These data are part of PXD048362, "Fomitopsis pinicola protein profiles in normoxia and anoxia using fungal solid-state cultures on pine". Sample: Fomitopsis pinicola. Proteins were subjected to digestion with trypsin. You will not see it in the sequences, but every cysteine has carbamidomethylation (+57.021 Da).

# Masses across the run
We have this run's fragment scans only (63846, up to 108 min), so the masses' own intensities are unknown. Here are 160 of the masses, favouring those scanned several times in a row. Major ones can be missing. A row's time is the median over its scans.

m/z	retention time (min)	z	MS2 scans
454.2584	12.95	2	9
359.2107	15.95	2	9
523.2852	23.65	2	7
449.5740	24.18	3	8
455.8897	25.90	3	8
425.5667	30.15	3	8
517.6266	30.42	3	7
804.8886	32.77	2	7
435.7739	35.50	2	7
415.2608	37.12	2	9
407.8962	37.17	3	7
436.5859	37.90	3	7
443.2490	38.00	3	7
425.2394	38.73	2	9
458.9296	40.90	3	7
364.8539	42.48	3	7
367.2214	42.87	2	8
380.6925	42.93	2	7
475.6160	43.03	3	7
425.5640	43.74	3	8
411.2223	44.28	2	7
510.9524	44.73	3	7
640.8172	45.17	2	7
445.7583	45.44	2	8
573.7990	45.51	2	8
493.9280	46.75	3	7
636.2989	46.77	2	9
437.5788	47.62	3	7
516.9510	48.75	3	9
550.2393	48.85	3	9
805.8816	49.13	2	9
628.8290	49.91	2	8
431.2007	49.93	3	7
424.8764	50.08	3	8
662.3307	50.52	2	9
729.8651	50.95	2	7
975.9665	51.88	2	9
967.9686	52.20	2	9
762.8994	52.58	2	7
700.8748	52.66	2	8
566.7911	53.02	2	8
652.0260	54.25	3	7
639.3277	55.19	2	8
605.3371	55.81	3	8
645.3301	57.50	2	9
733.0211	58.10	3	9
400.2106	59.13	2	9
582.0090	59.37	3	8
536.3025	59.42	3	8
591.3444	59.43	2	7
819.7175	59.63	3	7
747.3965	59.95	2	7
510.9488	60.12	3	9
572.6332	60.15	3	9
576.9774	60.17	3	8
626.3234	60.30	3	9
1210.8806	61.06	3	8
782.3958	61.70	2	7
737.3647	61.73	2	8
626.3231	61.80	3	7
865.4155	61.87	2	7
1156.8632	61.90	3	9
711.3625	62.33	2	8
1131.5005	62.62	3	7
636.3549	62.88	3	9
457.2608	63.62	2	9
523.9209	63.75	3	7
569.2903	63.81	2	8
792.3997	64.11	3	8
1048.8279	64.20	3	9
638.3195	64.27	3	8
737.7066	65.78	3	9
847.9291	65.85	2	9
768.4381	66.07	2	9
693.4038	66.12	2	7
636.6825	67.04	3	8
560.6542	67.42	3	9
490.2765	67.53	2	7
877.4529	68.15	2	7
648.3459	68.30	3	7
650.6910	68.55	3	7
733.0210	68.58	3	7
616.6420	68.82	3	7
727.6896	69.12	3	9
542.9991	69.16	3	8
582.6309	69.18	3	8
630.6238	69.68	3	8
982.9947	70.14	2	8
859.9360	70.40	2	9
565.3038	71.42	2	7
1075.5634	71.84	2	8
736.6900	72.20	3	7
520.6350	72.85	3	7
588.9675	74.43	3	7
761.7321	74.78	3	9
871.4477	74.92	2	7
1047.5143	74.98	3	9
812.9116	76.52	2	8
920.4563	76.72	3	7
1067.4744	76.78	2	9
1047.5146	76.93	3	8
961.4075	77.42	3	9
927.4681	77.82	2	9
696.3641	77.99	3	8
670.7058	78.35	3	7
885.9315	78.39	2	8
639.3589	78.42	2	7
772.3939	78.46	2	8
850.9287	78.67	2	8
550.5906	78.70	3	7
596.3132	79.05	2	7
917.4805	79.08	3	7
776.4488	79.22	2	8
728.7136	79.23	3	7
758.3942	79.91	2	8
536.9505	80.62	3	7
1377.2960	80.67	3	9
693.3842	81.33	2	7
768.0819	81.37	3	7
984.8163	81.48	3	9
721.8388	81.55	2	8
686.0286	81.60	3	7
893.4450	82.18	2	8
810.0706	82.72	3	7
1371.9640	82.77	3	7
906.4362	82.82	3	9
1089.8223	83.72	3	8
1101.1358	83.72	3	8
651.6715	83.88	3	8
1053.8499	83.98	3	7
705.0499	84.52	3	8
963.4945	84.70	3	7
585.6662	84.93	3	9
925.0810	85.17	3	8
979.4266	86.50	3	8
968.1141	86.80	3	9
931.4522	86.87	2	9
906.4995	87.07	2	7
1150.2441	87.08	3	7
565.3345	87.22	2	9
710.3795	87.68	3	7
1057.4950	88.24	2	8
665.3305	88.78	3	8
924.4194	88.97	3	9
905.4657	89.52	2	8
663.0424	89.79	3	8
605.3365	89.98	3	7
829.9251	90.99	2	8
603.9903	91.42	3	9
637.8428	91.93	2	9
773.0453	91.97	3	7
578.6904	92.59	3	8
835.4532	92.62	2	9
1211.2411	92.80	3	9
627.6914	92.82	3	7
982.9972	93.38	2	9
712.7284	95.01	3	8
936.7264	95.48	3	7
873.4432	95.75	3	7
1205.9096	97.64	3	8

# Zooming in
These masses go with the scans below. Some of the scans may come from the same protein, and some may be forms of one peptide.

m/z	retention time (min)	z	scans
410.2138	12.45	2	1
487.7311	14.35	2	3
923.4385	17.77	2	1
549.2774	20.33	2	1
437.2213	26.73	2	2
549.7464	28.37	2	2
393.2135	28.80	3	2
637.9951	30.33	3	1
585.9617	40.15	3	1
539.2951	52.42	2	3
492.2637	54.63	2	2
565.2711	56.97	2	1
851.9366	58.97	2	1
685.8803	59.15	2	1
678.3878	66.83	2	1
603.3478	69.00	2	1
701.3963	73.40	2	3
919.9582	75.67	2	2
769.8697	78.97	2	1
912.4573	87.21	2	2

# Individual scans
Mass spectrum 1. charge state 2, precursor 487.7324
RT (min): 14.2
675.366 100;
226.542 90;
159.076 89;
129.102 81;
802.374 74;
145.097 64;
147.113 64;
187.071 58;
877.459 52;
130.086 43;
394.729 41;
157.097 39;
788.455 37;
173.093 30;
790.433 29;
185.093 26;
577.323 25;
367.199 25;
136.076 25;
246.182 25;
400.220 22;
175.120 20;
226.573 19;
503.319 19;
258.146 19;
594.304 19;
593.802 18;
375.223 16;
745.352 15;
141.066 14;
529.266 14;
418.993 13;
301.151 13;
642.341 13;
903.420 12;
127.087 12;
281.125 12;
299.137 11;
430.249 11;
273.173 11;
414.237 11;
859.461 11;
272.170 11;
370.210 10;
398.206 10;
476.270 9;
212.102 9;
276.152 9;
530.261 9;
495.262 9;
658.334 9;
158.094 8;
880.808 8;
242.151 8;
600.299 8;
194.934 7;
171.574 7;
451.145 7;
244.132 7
Candidate peptides: {"ATGSYQGYK": "almost certain, 99%"}
Source protein: Fe2OG dioxygenase domain-containing protein (FOMPIDRAFT_1119271, S8FUY4, Fomitopsis schrenkii)
Annotated peaks: 147.113 y1; 367.199 y3; 495.262 y4; 745.352 y6; 802.374 y7; 903.420 y8; 173.093 b2; 129.102 y1-H2O; 130.086 y1-NH3; 212.102 b3-H2O; 299.137 b4-H2O; 145.097 a2; 136.076 imm Y
Looks chimeric with: DALGDKVEK (2+, m/z 487.76): 187.071 b2; 375.223 y3; 503.319 y4; 600.299 b6; 675.366 y6; 788.455 y7

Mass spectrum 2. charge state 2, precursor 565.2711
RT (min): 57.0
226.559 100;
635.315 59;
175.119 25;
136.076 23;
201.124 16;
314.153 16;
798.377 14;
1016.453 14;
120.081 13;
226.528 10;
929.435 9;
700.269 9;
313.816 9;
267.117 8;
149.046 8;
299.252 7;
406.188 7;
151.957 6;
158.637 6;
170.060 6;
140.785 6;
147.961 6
Candidate peptides: {"LSMYPSFER": "almost certain, 99%"}
Source protein: MARVEL domain-containing protein (FOMPIDRAFT_1026303, S8DKN9, Fomitopsis schrenkii)
Annotated peaks: 175.119 y1; 635.315 y5; 798.377 y6; 1016.453 y8; 201.124 b2; 314.153 b3-H2O; 120.081 imm F; 136.076 imm Y

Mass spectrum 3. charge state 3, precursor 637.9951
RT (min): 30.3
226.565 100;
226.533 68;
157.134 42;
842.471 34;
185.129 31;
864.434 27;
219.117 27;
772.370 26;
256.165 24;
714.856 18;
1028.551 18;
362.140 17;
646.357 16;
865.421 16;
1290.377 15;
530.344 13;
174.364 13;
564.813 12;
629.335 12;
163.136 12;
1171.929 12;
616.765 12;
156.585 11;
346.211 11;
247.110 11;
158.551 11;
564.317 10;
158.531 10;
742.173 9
Candidate peptides: {"AIALDGTCTGEHGVGLGKR": "highly likely, 90%"}
Source protein: D-lactate dehydrogenase (cytochrome) (FOMPIDRAFT_129619, S8FJL4, Fomitopsis schrenkii)
Annotated peaks: 530.344 y5; 714.856 y14 2+; 772.370 y15 2+; 864.434 y17 2+; 185.129 b2; 256.165 b3; 157.134 a2

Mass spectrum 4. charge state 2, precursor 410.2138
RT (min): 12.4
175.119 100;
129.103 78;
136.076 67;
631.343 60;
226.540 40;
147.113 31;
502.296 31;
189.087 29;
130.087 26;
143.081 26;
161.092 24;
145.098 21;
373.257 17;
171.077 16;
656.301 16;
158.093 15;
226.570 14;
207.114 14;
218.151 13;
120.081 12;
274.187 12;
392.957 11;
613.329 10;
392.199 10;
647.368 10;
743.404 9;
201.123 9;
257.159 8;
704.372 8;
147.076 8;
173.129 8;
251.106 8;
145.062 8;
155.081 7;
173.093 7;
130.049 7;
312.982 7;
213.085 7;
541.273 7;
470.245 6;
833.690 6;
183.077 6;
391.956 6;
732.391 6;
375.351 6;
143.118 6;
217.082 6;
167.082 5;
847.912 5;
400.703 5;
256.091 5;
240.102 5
Candidate peptides: {"STEEVVR": "almost certain, 99%"}
Source protein: D-lactate dehydrogenase (cytochrome) (FOMPIDRAFT_129619, S8FJL4, Fomitopsis schrenkii)
Annotated peaks: 175.119 y1; 274.187 y2; 373.257 y3; 502.296 y4; 631.343 y5; 732.391 y6; 189.087 b2; 158.093 y1-NH3; 257.159 y2-NH3; 613.329 y5-H2O; 171.077 b2-H2O; 161.092 a2

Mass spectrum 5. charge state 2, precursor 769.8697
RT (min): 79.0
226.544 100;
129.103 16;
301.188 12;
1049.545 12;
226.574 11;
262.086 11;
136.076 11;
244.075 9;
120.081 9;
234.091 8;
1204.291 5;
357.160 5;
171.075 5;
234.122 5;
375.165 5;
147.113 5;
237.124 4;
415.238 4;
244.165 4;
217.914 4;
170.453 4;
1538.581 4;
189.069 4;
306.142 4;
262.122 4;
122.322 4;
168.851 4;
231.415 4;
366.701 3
Candidate peptides: {"CTIDPYNLFNPGK": "almost certain, 99%"}
Source protein: D-lactate dehydrogenase (cytochrome) (FOMPIDRAFT_129619, S8FJL4, Fomitopsis schrenkii)
Annotated peaks: 147.113 y1; 301.188 y3; 1049.545 y9; 262.086 b2; 129.103 y1-H2O; 244.075 b2-H2O; 357.160 b3-H2O; 234.091 a2; 375.165 int(PYN); 120.081 imm F; 136.076 imm Y

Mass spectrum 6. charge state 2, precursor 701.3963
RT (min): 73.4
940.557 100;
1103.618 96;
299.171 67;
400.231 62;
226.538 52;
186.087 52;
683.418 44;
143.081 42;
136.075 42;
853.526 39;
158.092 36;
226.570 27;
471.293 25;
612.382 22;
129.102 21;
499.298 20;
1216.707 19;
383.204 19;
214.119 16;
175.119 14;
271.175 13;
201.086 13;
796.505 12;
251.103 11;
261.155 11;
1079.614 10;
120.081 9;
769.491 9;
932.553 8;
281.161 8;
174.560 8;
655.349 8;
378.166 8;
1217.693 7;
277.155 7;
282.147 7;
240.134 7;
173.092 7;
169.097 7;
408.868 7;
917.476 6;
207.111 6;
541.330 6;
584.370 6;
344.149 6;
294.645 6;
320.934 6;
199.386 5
Candidate peptides: {"NALYSGLALVPGAR": "almost certain, 99%"}
Source protein: D-lactate dehydrogenase (cytochrome) (FOMPIDRAFT_129619, S8FJL4, Fomitopsis schrenkii)
Annotated peaks: 175.119 y1; 400.231 y4; 499.298 y5; 612.382 y6; 683.418 y7; 796.505 y8; 853.526 y9; 940.557 y10; 1103.618 y11; 1216.707 y12; 186.087 b2; 299.171 b3; 383.204 y4-NH3; 281.161 b3-H2O; 282.147 b3-NH3; 158.092 a2; 271.175 a3; 251.103 int(YS); 277.155 int(LY); 136.075 imm Y

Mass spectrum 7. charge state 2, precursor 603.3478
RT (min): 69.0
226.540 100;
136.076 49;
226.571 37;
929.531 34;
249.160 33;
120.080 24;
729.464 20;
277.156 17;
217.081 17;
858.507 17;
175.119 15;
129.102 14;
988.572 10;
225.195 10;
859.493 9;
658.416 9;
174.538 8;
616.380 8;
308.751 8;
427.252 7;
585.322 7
Candidate peptides: {"IYAVDDLLKR": "highly likely, 90%"}
Source protein: Endonuclease/exonuclease/phosphatase domain-containing protein (FOMPIDRAFT_1031752, S8E3E1, Fomitopsis schrenkii)
Annotated peaks: 175.119 y1; 858.507 y7; 929.531 y8; 277.156 b2; 249.160 a2; 136.076 imm Y

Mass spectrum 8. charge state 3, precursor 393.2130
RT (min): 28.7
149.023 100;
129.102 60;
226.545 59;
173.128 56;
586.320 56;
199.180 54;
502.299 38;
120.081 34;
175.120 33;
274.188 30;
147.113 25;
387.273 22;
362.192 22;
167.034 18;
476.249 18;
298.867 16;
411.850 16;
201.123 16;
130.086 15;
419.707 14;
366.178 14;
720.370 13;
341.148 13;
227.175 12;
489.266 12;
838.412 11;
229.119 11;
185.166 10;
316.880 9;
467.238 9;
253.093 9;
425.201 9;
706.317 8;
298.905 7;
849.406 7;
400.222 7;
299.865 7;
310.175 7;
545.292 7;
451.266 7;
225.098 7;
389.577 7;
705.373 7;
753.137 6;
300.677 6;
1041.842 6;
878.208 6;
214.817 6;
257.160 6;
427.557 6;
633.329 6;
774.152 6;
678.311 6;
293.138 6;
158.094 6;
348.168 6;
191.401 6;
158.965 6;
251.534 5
Candidate peptides: {"SIKESMDIVR": "almost certain, 99%"}
Source protein: D-lactate dehydrogenase (cytochrome) (FOMPIDRAFT_129619, S8FJL4, Fomitopsis schrenkii)
Annotated peaks: 175.120 y1; 274.188 y2; 387.273 y3; 502.299 y4; 633.329 y5; 720.370 y6; 849.406 y7; 489.266 y8 2+; 201.123 b2; 545.292 b5; 158.094 y1-NH3; 257.160 y2-NH3; 173.128 a2

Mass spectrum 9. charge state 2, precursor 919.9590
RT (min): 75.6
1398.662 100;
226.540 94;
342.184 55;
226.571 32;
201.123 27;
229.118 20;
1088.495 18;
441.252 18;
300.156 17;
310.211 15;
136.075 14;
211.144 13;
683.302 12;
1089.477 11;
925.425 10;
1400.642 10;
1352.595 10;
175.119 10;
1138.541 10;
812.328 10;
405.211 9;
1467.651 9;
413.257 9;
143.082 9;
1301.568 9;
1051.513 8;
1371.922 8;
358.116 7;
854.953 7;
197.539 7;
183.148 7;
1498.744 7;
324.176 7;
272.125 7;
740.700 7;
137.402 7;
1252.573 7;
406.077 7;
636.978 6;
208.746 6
Candidate peptides: {"MPIVPYSGATSLEGNFR": "highly likely, 90%"}
Source protein: D-lactate dehydrogenase (cytochrome) (FOMPIDRAFT_129619, S8FJL4, Fomitopsis schrenkii)
Annotated peaks: 175.119 y1; 1051.513 y10; 1138.541 y11; 1398.662 y13; 342.184 b3; 441.252 b4; 324.176 b3-H2O; 413.257 a4; 310.211 int(PIV); 136.075 imm Y
Looks chimeric with: DIAADTYYLEYDTER (2+, m/z 919.41): 229.118 b2; 300.156 b3; 405.211 y3; 683.302 y5; 925.425 y7; 1352.595 y10

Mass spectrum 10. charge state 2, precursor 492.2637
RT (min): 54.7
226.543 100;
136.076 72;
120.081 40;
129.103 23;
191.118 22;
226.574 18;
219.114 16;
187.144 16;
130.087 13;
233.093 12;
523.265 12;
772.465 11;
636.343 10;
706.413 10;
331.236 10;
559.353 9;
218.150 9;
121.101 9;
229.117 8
Candidate peptides: {"YNFVELAK": "almost certain, 99%"}
Source protein: Replication protein A subunit (FOMPIDRAFT_1147992, S8E2K2, Fomitopsis schrenkii)
Annotated peaks: 218.150 y2; 331.236 y3; 559.353 y5; 706.413 y6; 129.103 y1-H2O; 130.087 y1-NH3; 120.081 imm F; 136.076 imm Y

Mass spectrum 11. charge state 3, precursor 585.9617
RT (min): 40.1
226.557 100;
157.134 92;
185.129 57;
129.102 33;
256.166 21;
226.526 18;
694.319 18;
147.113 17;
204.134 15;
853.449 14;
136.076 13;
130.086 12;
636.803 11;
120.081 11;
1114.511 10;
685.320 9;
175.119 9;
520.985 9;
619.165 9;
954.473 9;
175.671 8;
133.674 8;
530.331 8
Against scan 3, the neutral mass is about 156.10 Da lighter. Shared peaks include scan 3's b2 and b3. Moved by the same mass, divided by the ion's charge: scan 3's y14 2+ to 636.803 (y13 2+ here), y15 2+ to 694.319 (y14 2+ here).
Candidate peptides: {"AIALDGTCTGEHGVGLGK": "almost certain, 99%"}
Source protein: D-lactate dehydrogenase (cytochrome) (FOMPIDRAFT_129619, S8FJL4, Fomitopsis schrenkii)
Annotated peaks: 147.113 y1; 204.134 y2; 530.331 y6; 853.449 y9; 1114.511 y11; 636.803 y13 2+; 694.319 y14 2+; 185.129 b2; 256.166 b3; 129.102 y1-H2O; 130.086 y1-NH3; 685.320 y14-H2O 2+; 157.134 a2

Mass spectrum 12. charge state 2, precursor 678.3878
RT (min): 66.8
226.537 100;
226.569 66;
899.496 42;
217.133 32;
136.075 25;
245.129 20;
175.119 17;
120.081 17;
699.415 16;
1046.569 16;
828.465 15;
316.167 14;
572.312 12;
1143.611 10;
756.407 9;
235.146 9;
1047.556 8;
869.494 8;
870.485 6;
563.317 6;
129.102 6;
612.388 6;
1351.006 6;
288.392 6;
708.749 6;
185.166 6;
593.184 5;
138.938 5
Candidate peptides: {"LVPFAESPVLQR": "almost certain, 99%"}
Source protein: Fe2OG dioxygenase domain-containing protein (FOMPIDRAFT_1119271, S8FUY4, Fomitopsis schrenkii)
Annotated peaks: 175.119 y1; 612.388 y5; 699.415 y6; 828.465 y7; 899.496 y8; 1046.569 y9; 1143.611 y10; 572.312 y10 2+; 563.317 y10-H2O 2+; 185.166 a2; 316.167 int(PFA); 120.081 imm F

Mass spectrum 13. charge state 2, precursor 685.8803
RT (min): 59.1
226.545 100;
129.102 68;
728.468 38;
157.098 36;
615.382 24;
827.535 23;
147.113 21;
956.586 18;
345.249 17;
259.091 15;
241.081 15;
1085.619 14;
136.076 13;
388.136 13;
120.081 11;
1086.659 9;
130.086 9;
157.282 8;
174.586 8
Candidate peptides: {"GVEEEVINGVVVK": "almost certain, 99%"}
Source protein: Fe2OG dioxygenase domain-containing protein (FOMPIDRAFT_1119271, S8FUY4, Fomitopsis schrenkii)
Annotated peaks: 147.113 y1; 345.249 y3; 615.382 y6; 728.468 y7; 827.535 y8; 956.586 y9; 1085.619 y10; 157.098 b2; 130.086 y1-NH3; 129.102 a2; 241.081 int(EE-H2O); 259.091 int(EE); 388.136 int(EEE)

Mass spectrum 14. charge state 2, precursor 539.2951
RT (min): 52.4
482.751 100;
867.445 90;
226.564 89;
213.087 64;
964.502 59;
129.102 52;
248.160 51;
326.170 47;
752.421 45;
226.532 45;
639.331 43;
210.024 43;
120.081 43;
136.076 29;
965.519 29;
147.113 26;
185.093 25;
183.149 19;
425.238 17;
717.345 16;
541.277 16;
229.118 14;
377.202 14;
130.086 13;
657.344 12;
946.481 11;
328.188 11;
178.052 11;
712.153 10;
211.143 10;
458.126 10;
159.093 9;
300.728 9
Candidate peptides: {"LPDLVYETK": "almost certain, 99%"}
Source protein: D-lactate dehydrogenase (cytochrome) (FOMPIDRAFT_129619, S8FJL4, Fomitopsis schrenkii)
Annotated peaks: 147.113 y1; 248.160 y2; 377.202 y3; 639.331 y5; 752.421 y6; 867.445 y7; 964.502 y8; 482.751 y8 2+; 211.143 b2; 326.170 b3; 129.102 y1-H2O; 130.086 y1-NH3; 946.481 y8-H2O; 183.149 a2; 185.093 int(PD-CO); 213.087 int(PD); 229.118 int(DL); 328.188 int(DLV); 425.238 int(PDLV); 717.345 int(PDLVYE); 136.076 imm Y

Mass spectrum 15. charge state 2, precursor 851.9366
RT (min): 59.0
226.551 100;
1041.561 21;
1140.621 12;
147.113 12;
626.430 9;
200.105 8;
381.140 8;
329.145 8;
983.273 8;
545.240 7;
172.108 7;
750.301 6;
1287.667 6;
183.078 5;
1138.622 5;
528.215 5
Candidate peptides: {"QAESFVGDDQPVVAIK": "highly likely, 90%"}
Source protein: Replication protein A subunit (FOMPIDRAFT_1147992, S8E2K2, Fomitopsis schrenkii)
Annotated peaks: 147.113 y1; 626.430 y6; 1041.561 y10; 1140.621 y11; 200.105 b2; 329.145 b3; 183.078 b2-NH3; 545.240 b5-H2O; 172.108 a2

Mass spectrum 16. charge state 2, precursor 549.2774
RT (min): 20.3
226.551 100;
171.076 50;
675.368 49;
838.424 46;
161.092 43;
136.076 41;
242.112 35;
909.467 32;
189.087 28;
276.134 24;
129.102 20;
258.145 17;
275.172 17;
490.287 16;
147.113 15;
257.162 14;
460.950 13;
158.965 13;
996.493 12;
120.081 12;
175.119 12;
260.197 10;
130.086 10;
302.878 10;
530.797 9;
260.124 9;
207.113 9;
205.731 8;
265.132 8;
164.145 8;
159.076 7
Candidate peptides: {"TSAYGQTELK": "almost certain, 99%"}
Source protein: Fe2OG dioxygenase domain-containing protein (FOMPIDRAFT_1119271, S8FUY4, Fomitopsis schrenkii)
Annotated peaks: 147.113 y1; 260.197 y2; 490.287 y4; 675.368 y6; 838.424 y7; 909.467 y8; 996.493 y9; 189.087 b2; 260.124 b3; 129.102 y1-H2O; 130.086 y1-NH3; 171.076 b2-H2O; 242.112 b3-H2O; 161.092 a2; 159.076 int(SA); 136.076 imm Y

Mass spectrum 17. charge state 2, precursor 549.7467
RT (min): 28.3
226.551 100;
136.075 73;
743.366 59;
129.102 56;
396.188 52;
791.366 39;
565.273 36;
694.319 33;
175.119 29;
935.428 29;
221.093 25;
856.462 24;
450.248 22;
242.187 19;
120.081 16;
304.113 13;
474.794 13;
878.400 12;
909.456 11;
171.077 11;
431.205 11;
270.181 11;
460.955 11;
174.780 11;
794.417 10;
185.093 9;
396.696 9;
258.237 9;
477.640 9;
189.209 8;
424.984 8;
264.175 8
Candidate peptides: {"YGSPEDFQR": "almost certain, 99%"}
Source protein: D-lactate dehydrogenase (cytochrome) (FOMPIDRAFT_129619, S8FJL4, Fomitopsis schrenkii)
Annotated peaks: 175.119 y1; 450.248 y3; 565.273 y4; 694.319 y5; 791.366 y6; 396.188 y6 2+; 878.400 y7; 935.428 y8; 221.093 b2; 185.093 int(SP); 120.081 imm F; 136.075 imm Y

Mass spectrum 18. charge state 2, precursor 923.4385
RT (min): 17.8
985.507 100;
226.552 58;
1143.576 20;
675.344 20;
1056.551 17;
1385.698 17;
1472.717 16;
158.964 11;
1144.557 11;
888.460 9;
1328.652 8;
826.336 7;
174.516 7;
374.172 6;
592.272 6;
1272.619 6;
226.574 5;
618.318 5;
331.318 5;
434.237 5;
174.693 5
Candidate peptides: {"SSQASGGQSAPGGVGPSSATR": "almost certain, 99%"}
Source protein: D-lactate dehydrogenase (cytochrome) (FOMPIDRAFT_129619, S8FJL4, Fomitopsis schrenkii)
Annotated peaks: 434.237 y4; 618.318 y6; 675.344 y7; 888.460 y10; 985.507 y11; 1056.551 y12; 1143.576 y13; 1328.652 y15; 1385.698 y16; 1472.717 y17; 374.172 b4

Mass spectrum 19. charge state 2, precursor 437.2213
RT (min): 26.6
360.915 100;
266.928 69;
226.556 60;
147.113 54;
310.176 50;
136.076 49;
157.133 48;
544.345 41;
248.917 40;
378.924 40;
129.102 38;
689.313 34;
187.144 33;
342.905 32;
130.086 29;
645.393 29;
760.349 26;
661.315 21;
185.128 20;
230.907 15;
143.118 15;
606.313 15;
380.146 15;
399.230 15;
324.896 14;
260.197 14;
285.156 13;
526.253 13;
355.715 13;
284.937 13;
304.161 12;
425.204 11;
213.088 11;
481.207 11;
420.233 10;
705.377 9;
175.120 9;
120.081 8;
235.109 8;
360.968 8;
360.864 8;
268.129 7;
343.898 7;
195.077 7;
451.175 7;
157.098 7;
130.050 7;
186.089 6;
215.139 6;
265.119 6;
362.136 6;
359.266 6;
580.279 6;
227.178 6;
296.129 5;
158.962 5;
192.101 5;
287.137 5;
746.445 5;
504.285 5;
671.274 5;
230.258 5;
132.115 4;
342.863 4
Candidate peptides: {"LAYTDYK": "almost certain, 99%"}
Source protein: MARVEL domain-containing protein (FOMPIDRAFT_1026303, S8DKN9, Fomitopsis schrenkii)
Annotated peaks: 147.113 y1; 310.176 y2; 425.204 y3; 526.253 y4; 689.313 y5; 760.349 y6; 185.128 b2; 129.102 y1-H2O; 130.086 y1-NH3; 157.133 a2; 362.136 int(YTD-H2O); 380.146 int(YTD); 136.076 imm Y

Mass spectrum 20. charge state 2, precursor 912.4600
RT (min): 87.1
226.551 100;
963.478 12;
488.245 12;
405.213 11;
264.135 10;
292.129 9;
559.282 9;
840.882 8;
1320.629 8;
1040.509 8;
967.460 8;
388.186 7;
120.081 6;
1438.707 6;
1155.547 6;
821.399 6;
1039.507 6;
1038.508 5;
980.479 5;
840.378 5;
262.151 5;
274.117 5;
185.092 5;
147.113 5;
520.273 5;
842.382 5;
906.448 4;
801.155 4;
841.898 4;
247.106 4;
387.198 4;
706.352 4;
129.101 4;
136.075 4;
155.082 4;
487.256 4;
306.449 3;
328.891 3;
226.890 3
Candidate peptides: {"QYLVDELGEGTVELMK": "highly likely, 90%"}
Source protein: D-lactate dehydrogenase (cytochrome) (FOMPIDRAFT_129619, S8FJL4, Fomitopsis schrenkii)
Annotated peaks: 147.113 y1; 520.273 y4; 906.448 y8; 963.478 y9; 1320.629 y12; 292.129 b2; 405.213 b3; 129.101 y1-H2O; 274.117 b2-H2O; 387.198 b3-H2O; 388.186 b3-NH3; 487.256 b4-NH3; 264.135 a2; 136.075 imm Y

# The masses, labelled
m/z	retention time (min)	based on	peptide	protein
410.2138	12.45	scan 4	STEEVVR	D-lactate dehydrogenase (cytochrome) (S8FJL4)
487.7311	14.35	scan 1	ATGSYQGYK	Fe2OG dioxygenase domain-containing protein (S8FUY4)
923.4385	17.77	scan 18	SSQASGGQSAPGGVGPSSATR	D-lactate dehydrogenase (cytochrome) (S8FJL4)
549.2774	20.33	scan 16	TSAYGQTELK	Fe2OG dioxygenase domain-containing protein (S8FUY4)
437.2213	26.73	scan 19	LAYTDYK	MARVEL domain-containing protein (S8DKN9)
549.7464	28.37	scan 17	YGSPEDFQR	D-lactate dehydrogenase (cytochrome) (S8FJL4)
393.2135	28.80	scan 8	SIKESMDIVR	D-lactate dehydrogenase (cytochrome) (S8FJL4)
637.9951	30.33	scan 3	AIALDGTCTGEHGVGLGKR	D-lactate dehydrogenase (cytochrome) (S8FJL4)
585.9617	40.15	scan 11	AIALDGTCTGEHGVGLGK	D-lactate dehydrogenase (cytochrome) (S8FJL4)
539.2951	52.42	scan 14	LPDLVYETK	D-lactate dehydrogenase (cytochrome) (S8FJL4)
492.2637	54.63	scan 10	YNFVELAK	Replication protein A subunit (S8E2K2)
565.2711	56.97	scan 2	LSMYPSFER	MARVEL domain-containing protein (S8DKN9)
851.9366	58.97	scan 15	QAESFVGDDQPVVAIK	Replication protein A subunit (S8E2K2)
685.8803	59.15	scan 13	GVEEEVINGVVVK	Fe2OG dioxygenase domain-containing protein (S8FUY4)
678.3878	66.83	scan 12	LVPFAESPVLQR	Fe2OG dioxygenase domain-containing protein (S8FUY4)
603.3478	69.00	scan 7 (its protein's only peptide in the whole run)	IYAVDDLLKR	Endonuclease/exonuclease/phosphatase domain-containing protein (S8E3E1) (rests on one peptide)
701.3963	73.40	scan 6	NALYSGLALVPGAR	D-lactate dehydrogenase (cytochrome) (S8FJL4)
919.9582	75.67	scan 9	MPIVPYSGATSLEGNFR	D-lactate dehydrogenase (cytochrome) (S8FJL4)
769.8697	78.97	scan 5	CTIDPYNLFNPGK	D-lactate dehydrogenase (cytochrome) (S8FJL4)
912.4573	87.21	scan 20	QYLVDELGEGTVELMK	D-lactate dehydrogenase (cytochrome) (S8FJL4)

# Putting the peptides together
- Scans 1, 12, 13 and 16: 4 peptides of Fe2OG dioxygenase domain-containing protein (FOMPIDRAFT_1119271, S8FUY4, Fomitopsis schrenkii). These scans cover residues 98-106, 300-311, 334-343 and 348-360 of its 363 residues.
- Scans 2 and 19: 2 peptides of MARVEL domain-containing protein (FOMPIDRAFT_1026303, S8DKN9, Fomitopsis schrenkii). These scans cover residues 68-74 and 159-167 of its 216 residues.
- Scans 3, 4, 5, 6, 8, 9, 11, 14, 17, 18 and 20: 11 peptides of D-lactate dehydrogenase (cytochrome) (FOMPIDRAFT_129619, S8FJL4, Fomitopsis schrenkii). These scans cover residues 20-40, 81-89, 135-141, 151-167, 375-384, 413-426, 439-447, 494-528 and 532-544 of its 585 residues.
- Scans 10 and 15: 2 peptides of Replication protein A subunit (FOMPIDRAFT_1147992, S8E2K2, Fomitopsis schrenkii). These scans cover residues 287-294 and 350-365 of its 606 residues.